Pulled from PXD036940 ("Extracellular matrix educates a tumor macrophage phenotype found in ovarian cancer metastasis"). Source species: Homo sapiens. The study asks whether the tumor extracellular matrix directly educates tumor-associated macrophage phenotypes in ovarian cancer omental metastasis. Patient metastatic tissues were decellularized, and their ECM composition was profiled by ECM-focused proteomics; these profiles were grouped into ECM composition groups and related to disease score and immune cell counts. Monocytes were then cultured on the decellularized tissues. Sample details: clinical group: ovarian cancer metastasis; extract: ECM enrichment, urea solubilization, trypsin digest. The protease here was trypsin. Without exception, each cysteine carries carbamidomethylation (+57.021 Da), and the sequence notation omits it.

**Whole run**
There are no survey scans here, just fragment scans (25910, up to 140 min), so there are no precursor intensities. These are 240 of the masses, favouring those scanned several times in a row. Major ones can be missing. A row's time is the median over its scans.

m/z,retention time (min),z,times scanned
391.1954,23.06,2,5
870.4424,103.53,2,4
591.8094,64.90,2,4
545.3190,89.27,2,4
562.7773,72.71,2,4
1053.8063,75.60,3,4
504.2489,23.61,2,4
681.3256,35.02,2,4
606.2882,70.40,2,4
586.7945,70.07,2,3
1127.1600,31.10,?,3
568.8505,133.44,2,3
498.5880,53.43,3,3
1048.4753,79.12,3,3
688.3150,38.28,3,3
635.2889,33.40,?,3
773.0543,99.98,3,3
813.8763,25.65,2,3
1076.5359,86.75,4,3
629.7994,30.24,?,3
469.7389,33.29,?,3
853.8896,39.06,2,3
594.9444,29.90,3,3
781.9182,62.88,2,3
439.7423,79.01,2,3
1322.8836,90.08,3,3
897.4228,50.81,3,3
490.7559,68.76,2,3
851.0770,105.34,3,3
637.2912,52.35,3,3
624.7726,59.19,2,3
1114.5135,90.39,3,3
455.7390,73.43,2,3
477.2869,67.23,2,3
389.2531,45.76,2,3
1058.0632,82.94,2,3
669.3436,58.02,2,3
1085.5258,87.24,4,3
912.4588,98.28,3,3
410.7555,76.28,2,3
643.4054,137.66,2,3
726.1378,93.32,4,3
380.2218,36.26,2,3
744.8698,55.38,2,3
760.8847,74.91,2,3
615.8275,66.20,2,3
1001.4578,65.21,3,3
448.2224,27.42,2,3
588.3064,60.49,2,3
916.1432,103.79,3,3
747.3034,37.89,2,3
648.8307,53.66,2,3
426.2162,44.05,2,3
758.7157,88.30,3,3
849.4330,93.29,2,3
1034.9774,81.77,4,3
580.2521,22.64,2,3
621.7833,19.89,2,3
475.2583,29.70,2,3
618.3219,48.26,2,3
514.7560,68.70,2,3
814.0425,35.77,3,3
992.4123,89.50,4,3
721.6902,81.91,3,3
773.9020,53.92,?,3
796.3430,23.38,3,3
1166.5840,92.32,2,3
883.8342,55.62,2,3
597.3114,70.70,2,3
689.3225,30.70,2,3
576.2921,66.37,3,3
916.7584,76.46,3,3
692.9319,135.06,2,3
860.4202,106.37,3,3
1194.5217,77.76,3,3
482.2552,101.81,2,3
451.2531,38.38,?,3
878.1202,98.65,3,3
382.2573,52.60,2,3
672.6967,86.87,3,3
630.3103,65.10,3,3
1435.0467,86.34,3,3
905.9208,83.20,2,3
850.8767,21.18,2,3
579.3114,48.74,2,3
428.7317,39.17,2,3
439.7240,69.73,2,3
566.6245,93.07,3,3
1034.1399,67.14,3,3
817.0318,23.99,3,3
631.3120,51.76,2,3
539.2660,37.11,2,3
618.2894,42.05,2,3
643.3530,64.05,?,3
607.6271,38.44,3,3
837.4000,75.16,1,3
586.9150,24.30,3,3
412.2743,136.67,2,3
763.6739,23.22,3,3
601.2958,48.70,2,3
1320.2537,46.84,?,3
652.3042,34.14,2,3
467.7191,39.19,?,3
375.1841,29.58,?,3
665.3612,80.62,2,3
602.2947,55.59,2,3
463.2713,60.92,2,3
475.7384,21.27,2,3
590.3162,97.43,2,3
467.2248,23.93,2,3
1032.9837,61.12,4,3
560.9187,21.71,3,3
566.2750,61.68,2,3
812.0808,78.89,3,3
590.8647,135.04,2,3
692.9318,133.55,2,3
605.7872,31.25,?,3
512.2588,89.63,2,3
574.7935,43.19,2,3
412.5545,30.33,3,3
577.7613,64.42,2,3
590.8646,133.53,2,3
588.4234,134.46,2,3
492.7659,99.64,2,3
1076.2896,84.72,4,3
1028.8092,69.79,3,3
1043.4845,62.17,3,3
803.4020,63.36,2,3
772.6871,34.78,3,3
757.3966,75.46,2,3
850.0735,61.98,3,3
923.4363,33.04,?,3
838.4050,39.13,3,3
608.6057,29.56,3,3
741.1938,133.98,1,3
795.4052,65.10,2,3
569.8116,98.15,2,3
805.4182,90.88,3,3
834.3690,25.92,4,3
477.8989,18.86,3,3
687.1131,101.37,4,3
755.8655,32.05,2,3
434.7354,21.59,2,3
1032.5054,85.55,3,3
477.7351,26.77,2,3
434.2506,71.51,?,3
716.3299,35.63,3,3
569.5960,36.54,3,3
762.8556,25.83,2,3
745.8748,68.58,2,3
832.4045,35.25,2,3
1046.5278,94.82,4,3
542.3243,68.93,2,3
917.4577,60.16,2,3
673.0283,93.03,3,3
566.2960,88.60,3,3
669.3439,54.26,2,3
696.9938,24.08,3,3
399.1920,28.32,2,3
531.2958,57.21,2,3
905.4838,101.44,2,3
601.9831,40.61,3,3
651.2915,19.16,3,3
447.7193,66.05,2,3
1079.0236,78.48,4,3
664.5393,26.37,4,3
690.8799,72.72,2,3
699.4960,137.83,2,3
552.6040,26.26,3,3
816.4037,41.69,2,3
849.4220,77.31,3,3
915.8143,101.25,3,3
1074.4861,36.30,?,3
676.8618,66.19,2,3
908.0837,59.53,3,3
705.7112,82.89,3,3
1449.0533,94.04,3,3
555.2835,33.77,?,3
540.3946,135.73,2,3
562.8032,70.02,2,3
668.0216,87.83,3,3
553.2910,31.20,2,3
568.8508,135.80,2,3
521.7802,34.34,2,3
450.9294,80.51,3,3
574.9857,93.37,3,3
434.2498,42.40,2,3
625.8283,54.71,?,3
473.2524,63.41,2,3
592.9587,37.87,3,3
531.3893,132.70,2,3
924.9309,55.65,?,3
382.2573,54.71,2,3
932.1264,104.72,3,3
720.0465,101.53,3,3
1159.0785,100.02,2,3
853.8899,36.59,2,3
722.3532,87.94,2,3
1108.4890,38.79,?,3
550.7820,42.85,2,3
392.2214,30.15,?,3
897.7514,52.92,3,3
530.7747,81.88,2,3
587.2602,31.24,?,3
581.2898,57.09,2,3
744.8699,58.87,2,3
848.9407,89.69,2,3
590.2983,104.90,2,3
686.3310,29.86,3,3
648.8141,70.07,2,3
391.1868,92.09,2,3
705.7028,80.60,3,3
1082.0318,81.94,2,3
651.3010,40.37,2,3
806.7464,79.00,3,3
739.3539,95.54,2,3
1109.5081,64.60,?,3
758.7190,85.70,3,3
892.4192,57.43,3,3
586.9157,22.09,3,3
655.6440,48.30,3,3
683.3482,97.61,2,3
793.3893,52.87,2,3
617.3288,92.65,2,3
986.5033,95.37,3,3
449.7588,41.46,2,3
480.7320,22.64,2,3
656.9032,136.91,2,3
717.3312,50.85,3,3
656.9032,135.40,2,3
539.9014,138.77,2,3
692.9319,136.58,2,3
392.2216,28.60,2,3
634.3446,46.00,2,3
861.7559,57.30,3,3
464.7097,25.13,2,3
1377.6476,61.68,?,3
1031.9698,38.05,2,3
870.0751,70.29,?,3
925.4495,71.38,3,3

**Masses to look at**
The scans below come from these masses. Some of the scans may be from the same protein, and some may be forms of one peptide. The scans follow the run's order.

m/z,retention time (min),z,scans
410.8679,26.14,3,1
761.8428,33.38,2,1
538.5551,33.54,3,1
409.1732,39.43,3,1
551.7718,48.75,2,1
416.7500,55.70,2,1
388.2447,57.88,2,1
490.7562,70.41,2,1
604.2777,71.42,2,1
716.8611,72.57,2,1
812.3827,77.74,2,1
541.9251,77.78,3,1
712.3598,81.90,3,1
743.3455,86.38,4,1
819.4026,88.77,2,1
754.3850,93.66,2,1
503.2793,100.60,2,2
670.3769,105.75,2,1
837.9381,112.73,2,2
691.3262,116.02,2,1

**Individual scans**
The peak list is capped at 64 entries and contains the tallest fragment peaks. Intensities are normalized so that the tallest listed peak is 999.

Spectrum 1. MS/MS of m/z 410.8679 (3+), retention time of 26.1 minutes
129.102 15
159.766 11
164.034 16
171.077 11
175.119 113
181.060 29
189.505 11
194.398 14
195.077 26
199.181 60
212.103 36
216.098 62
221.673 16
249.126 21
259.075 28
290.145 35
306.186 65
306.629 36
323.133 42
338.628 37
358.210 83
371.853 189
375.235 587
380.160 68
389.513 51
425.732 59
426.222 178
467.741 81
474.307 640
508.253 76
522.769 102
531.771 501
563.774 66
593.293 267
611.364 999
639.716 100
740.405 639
Matched peaks: {"y1": 175.119, "y3": 375.235, "y4": 474.307, "y5": 611.364, "y5^2": 306.186, "y6": 740.405, "y8^2": 508.253, "b2": 216.098, "y3-NH3": 358.210, "y7-H2O^2": 425.732, "y7-NH3^2": 426.222, "y9-NH3^2": 563.774}
Candidate sequences:
- SQM(ox)QEHVSLR (0.99)
Protein: Collagen alpha-1(VI) chain (COL6A1, P12109)

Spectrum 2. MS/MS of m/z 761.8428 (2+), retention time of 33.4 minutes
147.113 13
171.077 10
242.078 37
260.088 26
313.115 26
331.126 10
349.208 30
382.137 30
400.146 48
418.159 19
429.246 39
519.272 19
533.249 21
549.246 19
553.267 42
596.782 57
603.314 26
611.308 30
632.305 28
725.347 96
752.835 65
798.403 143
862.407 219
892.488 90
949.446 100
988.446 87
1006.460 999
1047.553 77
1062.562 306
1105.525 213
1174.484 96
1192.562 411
Matched peaks: {"y1": 147.113, "y3": 349.208, "y5": 611.308, "y6": 725.347, "y7": 862.407, "y8": 949.446, "y9": 1006.460, "y10": 1105.525, "y10^2": 553.267, "y11": 1192.562, "y11^2": 596.782, "y12^2": 632.305, "b3": 260.088, "b4": 331.126, "b5": 418.159, "b12": 1174.484, "y9-H2O": 988.446, "b3-H2O": 242.078, "b4-H2O": 313.115, "b5-H2O": 400.146, "precursor-H2O^2": 752.835}
Candidate sequences:
- DGSASVGSHNFDTTK (0.99)
Protein: Collagen alpha-1(VI) chain (COL6A1, P12109)

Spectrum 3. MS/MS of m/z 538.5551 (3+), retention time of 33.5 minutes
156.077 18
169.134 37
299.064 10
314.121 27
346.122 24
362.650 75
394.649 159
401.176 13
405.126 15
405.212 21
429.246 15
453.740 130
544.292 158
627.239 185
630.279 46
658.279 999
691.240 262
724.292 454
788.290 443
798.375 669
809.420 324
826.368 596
Matched peaks: {"y1": 156.077, "y5": 691.240, "y5^2": 346.122, "y6": 788.290, "y6^2": 394.649, "b3": 401.176, "b6": 658.279, "b8": 826.368, "y5-CH4SO": 627.239, "y5-CH4SO^2": 314.121, "y6-CH4SO": 724.292, "y6-CH4SO^2": 362.650, "a8": 798.375, "int. PCM(ox)": 405.126}
Candidate sequences:
- ERDEAGPAPPCM(ox)MH (0.35)
- ERDEAGPAPPCMM(ox)H (0.35)
- ERDEAGPAPP(ox)CMMH (0.20)
Localization is not certain.
Protein: Tubulointerstitial nephritis antigen-like (TINAGL1, Q9GZM7)

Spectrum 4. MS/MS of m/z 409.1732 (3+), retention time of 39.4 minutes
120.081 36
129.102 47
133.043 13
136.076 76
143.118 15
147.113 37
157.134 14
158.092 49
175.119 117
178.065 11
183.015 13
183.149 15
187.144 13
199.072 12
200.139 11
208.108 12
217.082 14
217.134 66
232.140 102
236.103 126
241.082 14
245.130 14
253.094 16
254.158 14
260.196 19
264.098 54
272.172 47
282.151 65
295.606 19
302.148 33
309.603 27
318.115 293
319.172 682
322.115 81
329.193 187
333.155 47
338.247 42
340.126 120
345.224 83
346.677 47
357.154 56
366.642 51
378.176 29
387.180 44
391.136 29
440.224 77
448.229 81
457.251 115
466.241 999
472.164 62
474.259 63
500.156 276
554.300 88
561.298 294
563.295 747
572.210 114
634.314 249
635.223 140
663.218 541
Matched peaks: {"y1": 175.119, "y2": 232.140, "y3": 319.172, "y4": 466.241, "y5": 563.295, "y5^2": 282.151, "b3": 340.126, "b4": 500.156, "b5": 663.218, "y1-NH3": 158.092, "y3-NH3": 302.148, "y4-H2O": 448.229, "b3-H2O": 322.115, "a4": 472.164, "a5": 635.223, "int. PF-CO": 217.134, "int. PF": 245.130, "int. DH": 253.094, "imm. F": 120.081, "imm. C(cam)": 133.043, "imm. Y": 136.076}
Candidate sequences:
- SDHCYPFSGR (0.99)
Protein: Tubulointerstitial nephritis antigen-like (TINAGL1, Q9GZM7)

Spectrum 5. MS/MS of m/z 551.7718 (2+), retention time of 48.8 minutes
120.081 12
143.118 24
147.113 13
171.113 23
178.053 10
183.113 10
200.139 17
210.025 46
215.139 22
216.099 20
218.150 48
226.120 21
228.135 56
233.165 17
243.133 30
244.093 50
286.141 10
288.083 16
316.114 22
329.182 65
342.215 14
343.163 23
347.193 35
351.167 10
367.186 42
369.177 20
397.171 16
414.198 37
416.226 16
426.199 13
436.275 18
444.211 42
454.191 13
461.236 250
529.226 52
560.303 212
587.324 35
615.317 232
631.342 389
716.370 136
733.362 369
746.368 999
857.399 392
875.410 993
Matched peaks: {"y1": 147.113, "y2": 218.150, "y3": 347.193, "y4": 461.236, "y5": 560.303, "y6": 631.342, "y7": 746.368, "y8": 875.410, "b3": 228.135, "y3-H2O": 329.182, "y4-NH3": 444.211, "y8-H2O": 857.399, "b5-H2O": 454.191, "a3": 200.139, "int. GL-CO": 143.118, "int. GL": 171.113, "int. LE-CO": 215.139, "int. NE-CO": 216.099, "int. LE": 243.133, "int. NE": 244.093, "int. DAV": 286.141, "int. EDA": 316.114, "int. VNE": 343.163, "int. AVNE": 414.198}
Candidate sequences:
- GGLEDAVNEAK (0.99)
Protein: Collagen alpha-1(VI) chain (COL6A1, P12109)

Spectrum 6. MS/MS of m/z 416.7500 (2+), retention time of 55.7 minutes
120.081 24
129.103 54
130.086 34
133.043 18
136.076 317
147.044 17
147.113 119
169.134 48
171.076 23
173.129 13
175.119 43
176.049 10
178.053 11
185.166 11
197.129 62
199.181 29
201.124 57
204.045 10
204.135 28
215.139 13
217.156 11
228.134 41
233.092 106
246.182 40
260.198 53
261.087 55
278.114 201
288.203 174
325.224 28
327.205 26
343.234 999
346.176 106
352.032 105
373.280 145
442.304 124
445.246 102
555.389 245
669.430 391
Matched peaks: {"y1": 147.113, "y2": 246.182, "y3": 343.234, "y4": 442.304, "y5": 555.389, "y6": 669.430, "b2": 278.114, "y1-H2O": 129.103, "y1-NH3": 130.086, "y3-H2O": 325.224, "b2-NH3": 261.087, "int. VP-CO": 169.134, "int. VP": 197.129, "int. NL": 228.134, "int. NLV": 327.205, "imm. Y": 136.076}
Candidate sequences:
- YNLVPVK (0.99)
Protein: Complement component C9 (C9, P02748)

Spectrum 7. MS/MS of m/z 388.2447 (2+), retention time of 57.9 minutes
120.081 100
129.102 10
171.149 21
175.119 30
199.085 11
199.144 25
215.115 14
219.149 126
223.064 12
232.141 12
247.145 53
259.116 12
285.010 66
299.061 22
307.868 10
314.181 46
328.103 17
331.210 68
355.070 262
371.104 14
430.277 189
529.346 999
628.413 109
Matched peaks: {"y1": 175.119, "y2": 232.141, "y3": 331.210, "y4": 430.277, "y5": 529.346, "y6": 628.413, "b2": 247.145, "y2-NH3": 215.115, "y3-NH3": 314.181, "a2": 219.149, "int. VV-CO": 171.149, "int. VV": 199.144, "imm. F": 120.081}
Candidate sequences:
- FVVVVGR (0.99)
Protein: Collagen alpha-1(VI) chain (COL6A1, P12109)

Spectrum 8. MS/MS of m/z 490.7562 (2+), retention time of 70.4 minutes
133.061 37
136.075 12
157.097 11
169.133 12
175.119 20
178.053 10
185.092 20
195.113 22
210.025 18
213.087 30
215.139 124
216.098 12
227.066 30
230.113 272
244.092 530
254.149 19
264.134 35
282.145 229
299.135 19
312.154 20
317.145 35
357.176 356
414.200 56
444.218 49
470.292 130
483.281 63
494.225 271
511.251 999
Matched peaks: {"y1": 133.061, "y2": 230.113, "y3": 317.145, "y4": 414.200, "y5": 511.251, "b2": 244.092, "b3": 357.176, "y2-NH3": 213.087, "y3-H2O": 299.135, "y5-NH3": 494.225, "b2-NH3": 227.066, "a2": 216.098, "int. PS-CO": 157.097, "int. PS": 185.092, "int. PP": 195.113, "int. PPS-H2O": 264.134, "int. PPS": 282.145}
Candidate sequences:
- DQLLPPSPN (0.99)
Protein: Collagen alpha-1(VI) chain (COL6A1, P12109)

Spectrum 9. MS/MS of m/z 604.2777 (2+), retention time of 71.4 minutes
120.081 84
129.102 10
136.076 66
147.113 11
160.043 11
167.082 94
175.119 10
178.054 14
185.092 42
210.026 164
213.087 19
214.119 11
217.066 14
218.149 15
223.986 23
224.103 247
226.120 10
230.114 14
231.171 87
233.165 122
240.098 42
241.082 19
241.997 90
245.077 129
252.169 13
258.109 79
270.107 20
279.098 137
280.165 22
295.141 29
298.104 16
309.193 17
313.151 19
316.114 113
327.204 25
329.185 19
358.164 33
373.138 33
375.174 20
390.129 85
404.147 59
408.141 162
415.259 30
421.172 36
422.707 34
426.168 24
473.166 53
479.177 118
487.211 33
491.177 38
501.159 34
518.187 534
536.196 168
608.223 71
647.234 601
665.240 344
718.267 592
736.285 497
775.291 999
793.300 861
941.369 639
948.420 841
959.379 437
Matched peaks: {"y2": 231.171, "y4": 415.259, "b2": 258.109, "b3": 421.172, "b4": 536.196, "b5": 665.240, "b6": 736.285, "b7": 793.300, "b2-H2O": 240.098, "b2-NH3": 241.082, "b3-NH3": 404.147, "b4-H2O": 518.187, "b5-H2O": 647.234, "b6-H2O": 718.267, "b7-H2O": 775.291, "b9-H2O": 959.379, "a2": 230.114, "int. PS-H2O": 167.082, "int. PS": 185.092, "int. AGP": 226.120, "int. DE": 245.077, "int. YD": 279.098, "int. DEA-H2O": 298.104, "int. AGPS": 313.151, "int. DEA": 316.114, "int. DEAG": 373.138, "int. EYD-H2O": 390.129, "int. EYD": 408.141, "int. YDEA": 479.177, "imm. Y": 136.076}
Candidate sequences:
- QEYDEAGPSIV (0.99)
Protein: Actin, aortic smooth muscle (ACTA2, P62736) (or a close relative)

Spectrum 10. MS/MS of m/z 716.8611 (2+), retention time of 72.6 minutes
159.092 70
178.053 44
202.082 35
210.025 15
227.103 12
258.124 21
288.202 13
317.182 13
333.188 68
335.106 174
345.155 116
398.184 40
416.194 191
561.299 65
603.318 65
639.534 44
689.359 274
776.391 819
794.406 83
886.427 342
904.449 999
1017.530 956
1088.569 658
Matched peaks: {"y3": 333.188, "y5": 561.299, "y7": 689.359, "y8": 776.391, "y9": 904.449, "y10": 1017.530, "y11": 1088.569, "b3": 345.155, "b4": 416.194, "b4-H2O": 398.184, "int. AW": 258.124, "imm. W": 159.092}
Candidate sequences:
- SAWALQSGALDASR (0.99)
Protein: Metalloreductase STEAP4 (STEAP4, Q687X5)

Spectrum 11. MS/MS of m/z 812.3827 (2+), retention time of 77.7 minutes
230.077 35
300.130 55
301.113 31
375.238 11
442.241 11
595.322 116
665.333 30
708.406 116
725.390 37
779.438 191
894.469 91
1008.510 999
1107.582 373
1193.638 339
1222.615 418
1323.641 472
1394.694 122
Matched peaks: {"y3": 375.238, "y5": 595.322, "y6": 708.406, "y7": 779.438, "y8": 894.469, "y9": 1008.510, "y10": 1107.582, "y11": 1222.615, "y12": 1323.641, "y13": 1394.694, "b2": 230.077, "b3": 301.113}
Candidate sequences:
- NDATDVNDALGYVTR (0.99)
Protein: Collagen alpha-1(VI) chain (COL6A1, P12109)

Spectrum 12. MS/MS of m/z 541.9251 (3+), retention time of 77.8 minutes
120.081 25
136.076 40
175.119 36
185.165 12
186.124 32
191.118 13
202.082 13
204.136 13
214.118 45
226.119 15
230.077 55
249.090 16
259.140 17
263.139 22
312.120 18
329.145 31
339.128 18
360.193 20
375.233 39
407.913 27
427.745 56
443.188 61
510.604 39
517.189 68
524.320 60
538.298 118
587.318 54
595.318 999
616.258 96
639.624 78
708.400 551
The same neutral mass as scan 11, in a different charge state and at about the same time. Shared peaks include scan 11's b2, y3, y5 and y6.
Matched peaks: {"y1": 175.119, "y3": 375.233, "y4": 538.298, "y5": 595.318, "y6": 708.400, "b2": 230.077, "b5": 517.189, "b6": 616.258, "y2-NH3": 259.140, "a2": 202.082, "int. VN-CO": 186.124, "int. VN": 214.118, "int. YV": 263.139, "int. DVN": 329.145, "imm. Y": 136.076}
Candidate sequences:
- NDATDVNDALGYVTR (0.99)
Protein: Collagen alpha-1(VI) chain (COL6A1, P12109)

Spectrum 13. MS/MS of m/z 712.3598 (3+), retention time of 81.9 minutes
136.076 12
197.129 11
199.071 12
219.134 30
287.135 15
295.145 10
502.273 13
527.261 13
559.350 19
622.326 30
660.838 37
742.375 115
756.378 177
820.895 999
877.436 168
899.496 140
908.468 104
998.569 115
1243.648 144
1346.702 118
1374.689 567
Matched peaks: {"y2": 219.134, "b9": 899.496, "b10": 998.569, "b12": 1243.648, "b12^2": 622.326, "b13": 1374.689, "b14^2": 756.378, "b15^2": 820.895, "b16^2": 877.436, "a13": 1346.702, "imm. Y": 136.076}
Candidate sequences:
- LGTIRPSSSVMNMHEIYTV (0.90)
Protein: Tubulointerstitial nephritis antigen-like (TINAGL1, Q9GZM7)

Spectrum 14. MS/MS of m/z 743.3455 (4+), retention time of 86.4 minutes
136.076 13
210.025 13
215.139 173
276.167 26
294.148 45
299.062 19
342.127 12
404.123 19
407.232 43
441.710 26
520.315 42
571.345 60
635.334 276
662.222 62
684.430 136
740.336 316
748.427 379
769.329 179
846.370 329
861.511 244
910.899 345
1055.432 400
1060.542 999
Matched peaks: none made
Candidate sequences: not identified

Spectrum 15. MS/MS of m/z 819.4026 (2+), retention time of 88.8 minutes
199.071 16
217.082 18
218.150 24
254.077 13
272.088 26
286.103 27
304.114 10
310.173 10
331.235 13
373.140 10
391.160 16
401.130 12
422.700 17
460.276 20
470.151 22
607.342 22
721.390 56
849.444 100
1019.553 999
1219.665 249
Matched peaks: {"y2": 218.150, "y3": 331.235, "y4": 460.276, "y5": 607.342, "y6": 721.390, "y7": 849.444, "y9": 1019.553, "y11": 1219.665, "b3-H2O": 272.088, "b4-H2O": 401.130, "int. SE-H2O": 199.071, "int. SE": 217.082, "int. SSE-H2O": 286.103, "int. SSE": 304.114, "int. NFE": 391.160}
Candidate sequences:
- DSSESIGLQNFEIAK (0.99)
Protein: Collagen alpha-1(VI) chain (COL6A1, P12109)

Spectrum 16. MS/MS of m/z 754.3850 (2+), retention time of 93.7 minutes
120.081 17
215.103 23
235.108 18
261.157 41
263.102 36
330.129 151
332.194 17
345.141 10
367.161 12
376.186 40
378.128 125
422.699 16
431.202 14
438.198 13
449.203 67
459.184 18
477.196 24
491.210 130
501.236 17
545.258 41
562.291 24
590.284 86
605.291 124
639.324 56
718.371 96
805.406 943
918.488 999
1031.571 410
Matched peaks: {"y2": 261.157, "y3": 332.194, "y6": 605.291, "y7": 718.371, "y8": 805.406, "y9": 918.488, "y10": 1031.571, "b2": 215.103, "b3": 330.129, "b4": 477.196, "b5": 590.284, "b4-H2O": 459.184, "a4": 449.203, "a5": 562.291, "int. DF-CO": 235.108, "int. DF": 263.102, "int. DGTA": 345.141, "int. DFL": 376.186, "int. DDF": 378.128, "imm. F": 120.081}
Candidate sequences:
- VDDFLISLDGTANK (0.99)
Protein: Enolase 1 (ENO1, P00924, Saccharomyces cerevisiae), a common contaminant

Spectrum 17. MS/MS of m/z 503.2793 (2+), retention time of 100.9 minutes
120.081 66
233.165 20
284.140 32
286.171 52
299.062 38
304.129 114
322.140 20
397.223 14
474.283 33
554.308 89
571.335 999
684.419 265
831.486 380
Matched peaks: {"y3": 474.283, "y4": 571.335, "y4^2": 286.171, "y5": 684.419, "y6": 831.486, "b3": 322.140, "y4-NH3": 554.308, "b3-H2O": 304.129, "int. PW": 284.140, "int. LPW": 397.223, "imm. F": 120.081}
Candidate sequences:
- SSFLPWIR (0.99)
Protein: Cathepsin G (CTSG, P08311)

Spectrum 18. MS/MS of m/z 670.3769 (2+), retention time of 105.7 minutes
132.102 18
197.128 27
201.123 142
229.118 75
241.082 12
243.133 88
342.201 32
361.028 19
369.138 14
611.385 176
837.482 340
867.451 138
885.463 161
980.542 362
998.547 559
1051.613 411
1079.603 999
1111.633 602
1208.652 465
Matched peaks: {"y1": 132.102, "y7": 885.463, "y8": 998.547, "y9": 1111.633, "b2": 229.118, "b3": 342.201, "b5": 611.385, "b7": 837.482, "b9": 1079.603, "b10": 1208.652, "y2-H2O": 243.133, "y7-H2O": 867.451, "y8-H2O": 980.542, "a2": 201.123, "a9": 1051.613}
Candidate sequences:
- DILLRPELEEL (0.99)
Protein: NADH-cytochrome b5 reductase 3 (CYB5R3, P00387)

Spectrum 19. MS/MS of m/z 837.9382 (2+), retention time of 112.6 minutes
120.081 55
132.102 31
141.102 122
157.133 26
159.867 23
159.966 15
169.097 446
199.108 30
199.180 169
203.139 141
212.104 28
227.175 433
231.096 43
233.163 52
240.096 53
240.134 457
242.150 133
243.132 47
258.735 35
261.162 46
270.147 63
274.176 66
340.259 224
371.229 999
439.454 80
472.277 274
Matched peaks: {"y1": 132.102, "y2": 203.139, "y3": 274.176, "y4": 371.229, "y5": 472.277, "b2": 227.175, "b3": 340.259, "a2": 199.180, "int. PA-CO": 141.102, "int. PA": 169.097, "int. TP": 199.108, "int. LF-CO": 233.163, "int. PAA": 240.134, "int. LF": 261.162, "int. ATP": 270.147, "imm. F": 120.081}
Candidate sequences:
- LLLFSDGNSQGATPAAI (0.90)
Protein: Collagen alpha-1(VI) chain (COL6A1, P12109)

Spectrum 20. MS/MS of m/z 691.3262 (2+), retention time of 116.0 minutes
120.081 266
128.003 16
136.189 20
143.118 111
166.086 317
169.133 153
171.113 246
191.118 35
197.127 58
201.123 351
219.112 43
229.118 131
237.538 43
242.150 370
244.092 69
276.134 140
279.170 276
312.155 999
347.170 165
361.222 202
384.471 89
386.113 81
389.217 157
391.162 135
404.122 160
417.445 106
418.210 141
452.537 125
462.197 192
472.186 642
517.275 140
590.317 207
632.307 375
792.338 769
Matched peaks: {"y1": 166.086, "y2": 279.170, "y5": 590.317, "b2": 171.113, "b3": 242.150, "b4": 389.217, "b5": 517.275, "b6": 632.307, "b7": 792.338, "a2": 143.118, "a4": 361.222, "int. PV-CO": 169.133, "int. AF-CO": 191.118, "int. PV": 197.127, "int. DL-CO": 201.123, "int. AF": 219.112, "int. DL": 229.118, "int. QD": 244.092, "int. FQ": 276.134, "int. PVD": 312.155, "int. AFQ": 347.170, "int. FQD": 391.162, "int. QDC": 404.122, "int. AFQD": 462.197, "int. DCPV": 472.186, "imm. F": 120.081}
Candidate sequences:
- AVAFQDCPVDLF (0.99)
Protein: Collagen alpha-1(VI) chain (COL6A1, P12109)

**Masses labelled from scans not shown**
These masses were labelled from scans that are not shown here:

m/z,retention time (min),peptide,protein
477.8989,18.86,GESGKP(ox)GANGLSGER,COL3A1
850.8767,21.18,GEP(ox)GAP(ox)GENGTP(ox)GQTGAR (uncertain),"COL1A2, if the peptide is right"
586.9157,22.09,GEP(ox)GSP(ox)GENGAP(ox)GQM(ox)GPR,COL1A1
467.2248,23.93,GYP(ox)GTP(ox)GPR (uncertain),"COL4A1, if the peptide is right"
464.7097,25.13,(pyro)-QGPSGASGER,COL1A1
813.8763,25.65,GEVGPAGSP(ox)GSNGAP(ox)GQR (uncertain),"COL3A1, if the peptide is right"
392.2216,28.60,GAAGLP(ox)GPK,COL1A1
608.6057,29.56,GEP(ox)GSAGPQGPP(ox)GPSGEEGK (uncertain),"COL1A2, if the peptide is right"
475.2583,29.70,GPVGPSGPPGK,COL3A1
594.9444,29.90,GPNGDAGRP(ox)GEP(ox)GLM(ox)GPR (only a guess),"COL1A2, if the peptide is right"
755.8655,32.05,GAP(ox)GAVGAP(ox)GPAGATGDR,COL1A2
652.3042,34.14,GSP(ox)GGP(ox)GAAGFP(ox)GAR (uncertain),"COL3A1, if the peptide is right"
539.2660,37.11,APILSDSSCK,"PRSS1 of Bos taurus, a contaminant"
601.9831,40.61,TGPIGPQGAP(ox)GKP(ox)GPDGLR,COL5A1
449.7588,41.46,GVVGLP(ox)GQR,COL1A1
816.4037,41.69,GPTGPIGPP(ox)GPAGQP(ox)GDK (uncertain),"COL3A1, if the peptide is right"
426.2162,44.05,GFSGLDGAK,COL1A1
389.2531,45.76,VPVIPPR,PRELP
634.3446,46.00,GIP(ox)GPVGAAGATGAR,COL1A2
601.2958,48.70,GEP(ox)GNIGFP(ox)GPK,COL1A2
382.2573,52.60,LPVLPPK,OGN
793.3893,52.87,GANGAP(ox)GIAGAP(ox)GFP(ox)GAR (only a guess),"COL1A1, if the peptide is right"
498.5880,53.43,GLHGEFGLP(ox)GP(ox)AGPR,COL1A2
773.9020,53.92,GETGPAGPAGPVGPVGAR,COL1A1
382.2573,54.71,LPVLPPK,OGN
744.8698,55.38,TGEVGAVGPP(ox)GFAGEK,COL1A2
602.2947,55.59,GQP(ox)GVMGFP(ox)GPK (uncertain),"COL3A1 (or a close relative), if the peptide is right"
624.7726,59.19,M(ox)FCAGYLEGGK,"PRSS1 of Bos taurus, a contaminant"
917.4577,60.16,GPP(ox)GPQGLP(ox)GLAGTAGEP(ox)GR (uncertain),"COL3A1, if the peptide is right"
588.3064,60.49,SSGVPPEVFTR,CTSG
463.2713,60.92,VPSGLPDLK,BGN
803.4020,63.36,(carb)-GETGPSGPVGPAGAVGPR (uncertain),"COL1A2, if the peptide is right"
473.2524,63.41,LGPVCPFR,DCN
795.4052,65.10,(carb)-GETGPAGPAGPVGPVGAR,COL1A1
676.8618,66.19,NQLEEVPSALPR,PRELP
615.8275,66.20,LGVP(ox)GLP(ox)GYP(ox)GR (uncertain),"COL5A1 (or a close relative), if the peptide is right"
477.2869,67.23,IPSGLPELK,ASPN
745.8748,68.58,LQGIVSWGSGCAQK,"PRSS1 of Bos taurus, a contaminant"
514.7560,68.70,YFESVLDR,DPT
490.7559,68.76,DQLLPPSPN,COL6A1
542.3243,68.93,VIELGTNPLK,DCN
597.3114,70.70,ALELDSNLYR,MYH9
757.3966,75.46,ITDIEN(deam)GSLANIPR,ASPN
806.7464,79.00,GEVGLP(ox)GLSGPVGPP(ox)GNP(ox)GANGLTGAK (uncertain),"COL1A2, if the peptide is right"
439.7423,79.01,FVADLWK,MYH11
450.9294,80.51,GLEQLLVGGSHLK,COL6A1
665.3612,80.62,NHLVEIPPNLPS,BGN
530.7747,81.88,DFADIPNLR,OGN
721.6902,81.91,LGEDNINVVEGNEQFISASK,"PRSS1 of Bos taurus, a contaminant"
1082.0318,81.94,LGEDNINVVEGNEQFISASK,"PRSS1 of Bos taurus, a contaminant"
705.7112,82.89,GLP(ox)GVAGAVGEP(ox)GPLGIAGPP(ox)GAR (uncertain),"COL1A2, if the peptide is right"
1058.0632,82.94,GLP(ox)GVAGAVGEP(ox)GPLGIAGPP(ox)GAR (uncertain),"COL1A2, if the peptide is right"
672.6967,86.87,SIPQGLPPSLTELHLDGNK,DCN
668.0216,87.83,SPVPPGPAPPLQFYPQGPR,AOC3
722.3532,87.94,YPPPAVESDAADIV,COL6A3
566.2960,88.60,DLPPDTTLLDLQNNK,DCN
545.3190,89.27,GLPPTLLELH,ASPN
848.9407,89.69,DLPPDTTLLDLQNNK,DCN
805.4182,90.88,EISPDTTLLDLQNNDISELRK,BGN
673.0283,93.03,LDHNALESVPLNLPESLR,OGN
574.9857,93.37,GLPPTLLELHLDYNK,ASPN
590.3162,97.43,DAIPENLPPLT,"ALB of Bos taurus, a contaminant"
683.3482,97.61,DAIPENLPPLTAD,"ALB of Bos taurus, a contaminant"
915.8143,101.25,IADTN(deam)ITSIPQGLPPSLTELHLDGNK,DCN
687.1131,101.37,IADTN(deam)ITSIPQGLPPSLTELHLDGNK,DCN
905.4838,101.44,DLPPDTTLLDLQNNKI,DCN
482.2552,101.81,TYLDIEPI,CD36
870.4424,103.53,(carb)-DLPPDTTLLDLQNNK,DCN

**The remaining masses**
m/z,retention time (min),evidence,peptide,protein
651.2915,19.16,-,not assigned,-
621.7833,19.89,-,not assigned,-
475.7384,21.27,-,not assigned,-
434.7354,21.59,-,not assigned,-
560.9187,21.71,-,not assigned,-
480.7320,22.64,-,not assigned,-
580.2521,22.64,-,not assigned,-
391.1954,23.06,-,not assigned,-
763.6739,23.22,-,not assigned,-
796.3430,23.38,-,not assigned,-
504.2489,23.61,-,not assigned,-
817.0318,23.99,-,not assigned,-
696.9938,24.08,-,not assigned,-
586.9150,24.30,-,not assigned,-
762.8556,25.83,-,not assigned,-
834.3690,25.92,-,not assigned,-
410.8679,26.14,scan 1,SQM(ox)QEHVSLR,COL6A1
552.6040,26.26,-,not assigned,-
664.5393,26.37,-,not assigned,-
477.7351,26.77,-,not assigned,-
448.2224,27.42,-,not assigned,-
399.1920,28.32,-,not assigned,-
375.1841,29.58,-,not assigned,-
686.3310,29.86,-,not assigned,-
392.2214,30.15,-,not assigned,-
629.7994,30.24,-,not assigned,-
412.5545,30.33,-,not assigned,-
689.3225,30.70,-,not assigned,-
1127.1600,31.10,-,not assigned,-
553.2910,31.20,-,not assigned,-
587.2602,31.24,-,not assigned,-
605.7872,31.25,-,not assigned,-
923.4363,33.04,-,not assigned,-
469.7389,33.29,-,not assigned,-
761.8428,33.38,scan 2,DGSASVGSHNFDTTK,COL6A1
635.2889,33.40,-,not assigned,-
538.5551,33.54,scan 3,ERDEAGPAPPCM(ox)MH (site uncertain),TINAGL1
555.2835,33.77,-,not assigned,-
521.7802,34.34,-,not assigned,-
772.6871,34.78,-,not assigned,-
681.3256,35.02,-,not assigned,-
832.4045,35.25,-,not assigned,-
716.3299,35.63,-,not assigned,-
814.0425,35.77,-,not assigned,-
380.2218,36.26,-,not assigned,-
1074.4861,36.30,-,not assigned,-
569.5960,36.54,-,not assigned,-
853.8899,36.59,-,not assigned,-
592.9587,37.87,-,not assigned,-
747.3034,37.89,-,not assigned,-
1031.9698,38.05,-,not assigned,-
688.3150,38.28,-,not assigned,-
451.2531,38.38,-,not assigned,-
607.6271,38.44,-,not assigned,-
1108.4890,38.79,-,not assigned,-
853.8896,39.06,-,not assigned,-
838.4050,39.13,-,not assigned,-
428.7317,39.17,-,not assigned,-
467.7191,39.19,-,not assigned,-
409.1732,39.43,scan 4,SDHCYPFSGR,TINAGL1
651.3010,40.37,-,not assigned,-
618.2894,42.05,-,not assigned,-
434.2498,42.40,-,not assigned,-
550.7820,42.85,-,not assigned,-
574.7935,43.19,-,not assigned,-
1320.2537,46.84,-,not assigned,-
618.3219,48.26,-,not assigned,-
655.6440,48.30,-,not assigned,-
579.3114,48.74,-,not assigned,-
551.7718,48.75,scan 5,GGLEDAVNEAK,COL6A1
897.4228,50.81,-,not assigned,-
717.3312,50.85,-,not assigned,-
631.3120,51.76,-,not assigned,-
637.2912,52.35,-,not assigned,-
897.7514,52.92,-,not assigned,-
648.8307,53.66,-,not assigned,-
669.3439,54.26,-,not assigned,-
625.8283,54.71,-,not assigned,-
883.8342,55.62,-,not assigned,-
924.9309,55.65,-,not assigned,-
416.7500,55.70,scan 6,YNLVPVK,C9
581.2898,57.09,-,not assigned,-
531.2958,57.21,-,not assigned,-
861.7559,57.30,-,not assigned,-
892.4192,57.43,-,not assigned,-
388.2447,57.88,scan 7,FVVVVGR,COL6A1
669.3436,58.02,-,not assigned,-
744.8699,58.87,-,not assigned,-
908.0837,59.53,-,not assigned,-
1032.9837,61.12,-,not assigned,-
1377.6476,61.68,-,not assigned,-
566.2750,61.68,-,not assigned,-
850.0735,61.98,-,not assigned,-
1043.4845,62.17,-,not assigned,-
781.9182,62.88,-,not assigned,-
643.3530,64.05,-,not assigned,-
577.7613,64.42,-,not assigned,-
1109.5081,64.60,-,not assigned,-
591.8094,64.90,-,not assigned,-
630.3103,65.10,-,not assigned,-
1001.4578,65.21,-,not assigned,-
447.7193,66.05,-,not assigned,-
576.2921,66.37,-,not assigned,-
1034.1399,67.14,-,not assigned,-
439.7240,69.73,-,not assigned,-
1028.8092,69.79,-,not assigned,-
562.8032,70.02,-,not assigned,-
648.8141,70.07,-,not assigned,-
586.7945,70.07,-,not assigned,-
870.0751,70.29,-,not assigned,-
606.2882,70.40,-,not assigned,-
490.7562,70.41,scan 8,DQLLPPSPN,COL6A1
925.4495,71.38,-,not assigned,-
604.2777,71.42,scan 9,QEYDEAGPSIV,ACTA2 (or a close relative)
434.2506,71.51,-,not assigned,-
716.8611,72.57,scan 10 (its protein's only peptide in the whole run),SAWALQSGALDASR,STEAP4 (rests on one peptide)
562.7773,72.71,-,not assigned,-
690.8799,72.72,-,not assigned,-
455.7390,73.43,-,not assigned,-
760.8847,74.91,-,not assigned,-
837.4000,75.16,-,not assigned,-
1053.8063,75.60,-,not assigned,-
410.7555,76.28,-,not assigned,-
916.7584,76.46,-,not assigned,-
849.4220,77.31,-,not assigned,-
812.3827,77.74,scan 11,NDATDVNDALGYVTR,COL6A1
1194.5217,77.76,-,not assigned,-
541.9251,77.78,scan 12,NDATDVNDALGYVTR,COL6A1
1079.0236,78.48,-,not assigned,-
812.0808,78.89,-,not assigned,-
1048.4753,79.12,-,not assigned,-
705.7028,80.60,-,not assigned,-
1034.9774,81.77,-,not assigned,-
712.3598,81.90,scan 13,LGTIRPSSSVMNMHEIYTV,TINAGL1
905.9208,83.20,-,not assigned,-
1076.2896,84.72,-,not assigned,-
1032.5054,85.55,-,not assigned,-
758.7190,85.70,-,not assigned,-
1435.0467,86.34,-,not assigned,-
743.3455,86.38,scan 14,not assigned,-
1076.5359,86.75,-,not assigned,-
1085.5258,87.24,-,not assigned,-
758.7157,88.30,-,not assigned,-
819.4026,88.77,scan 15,DSSESIGLQNFEIAK,COL6A1
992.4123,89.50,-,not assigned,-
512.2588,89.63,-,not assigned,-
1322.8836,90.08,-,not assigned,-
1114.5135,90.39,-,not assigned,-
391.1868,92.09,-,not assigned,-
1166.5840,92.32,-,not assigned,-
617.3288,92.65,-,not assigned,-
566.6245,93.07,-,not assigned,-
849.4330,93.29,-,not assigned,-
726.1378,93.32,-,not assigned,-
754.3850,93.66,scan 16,VDDFLISLDGTANK,"ENO1 of Saccharomyces cerevisiae, a contaminant"
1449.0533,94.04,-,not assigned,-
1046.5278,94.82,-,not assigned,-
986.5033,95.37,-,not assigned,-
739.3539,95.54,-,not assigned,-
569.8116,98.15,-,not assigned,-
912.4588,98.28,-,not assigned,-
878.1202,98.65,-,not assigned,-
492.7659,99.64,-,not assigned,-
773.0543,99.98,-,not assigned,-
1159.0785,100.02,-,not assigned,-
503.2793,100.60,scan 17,SSFLPWIR,CTSG
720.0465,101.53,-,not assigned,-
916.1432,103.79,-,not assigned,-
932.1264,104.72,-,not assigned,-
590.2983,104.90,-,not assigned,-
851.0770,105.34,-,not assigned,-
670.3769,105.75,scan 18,DILLRPELEEL,CYB5R3
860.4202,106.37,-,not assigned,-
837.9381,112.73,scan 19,LLLFSDGNSQGATPAAI,COL6A1
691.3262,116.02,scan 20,AVAFQDCPVDLF,COL6A1
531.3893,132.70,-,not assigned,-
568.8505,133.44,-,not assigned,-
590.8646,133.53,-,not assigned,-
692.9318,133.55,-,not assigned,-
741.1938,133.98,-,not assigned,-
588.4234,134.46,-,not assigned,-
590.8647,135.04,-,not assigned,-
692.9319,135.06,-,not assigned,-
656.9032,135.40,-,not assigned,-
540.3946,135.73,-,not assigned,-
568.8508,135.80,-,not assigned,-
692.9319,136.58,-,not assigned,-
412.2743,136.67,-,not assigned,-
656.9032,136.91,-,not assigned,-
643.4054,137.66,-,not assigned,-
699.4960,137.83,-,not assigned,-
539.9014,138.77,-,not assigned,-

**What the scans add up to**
- Scans 1, 2, 5, 7, 8, 11, 12, 15, 19 and 20: 9 peptides of Collagen alpha-1(VI) chain (COL6A1, P12109). These scans cover residues 28-39, 170-180, 621-635, 668-677, 712-720, 835-849, 911-925, 939-955 and 970-976 of its 1028 residues.
- Scans 3, 4 and 13: 3 peptides of Tubulointerstitial nephritis antigen-like (TINAGL1, Q9GZM7). These scans cover residues 178-196 and 289-312 of its 467 residues.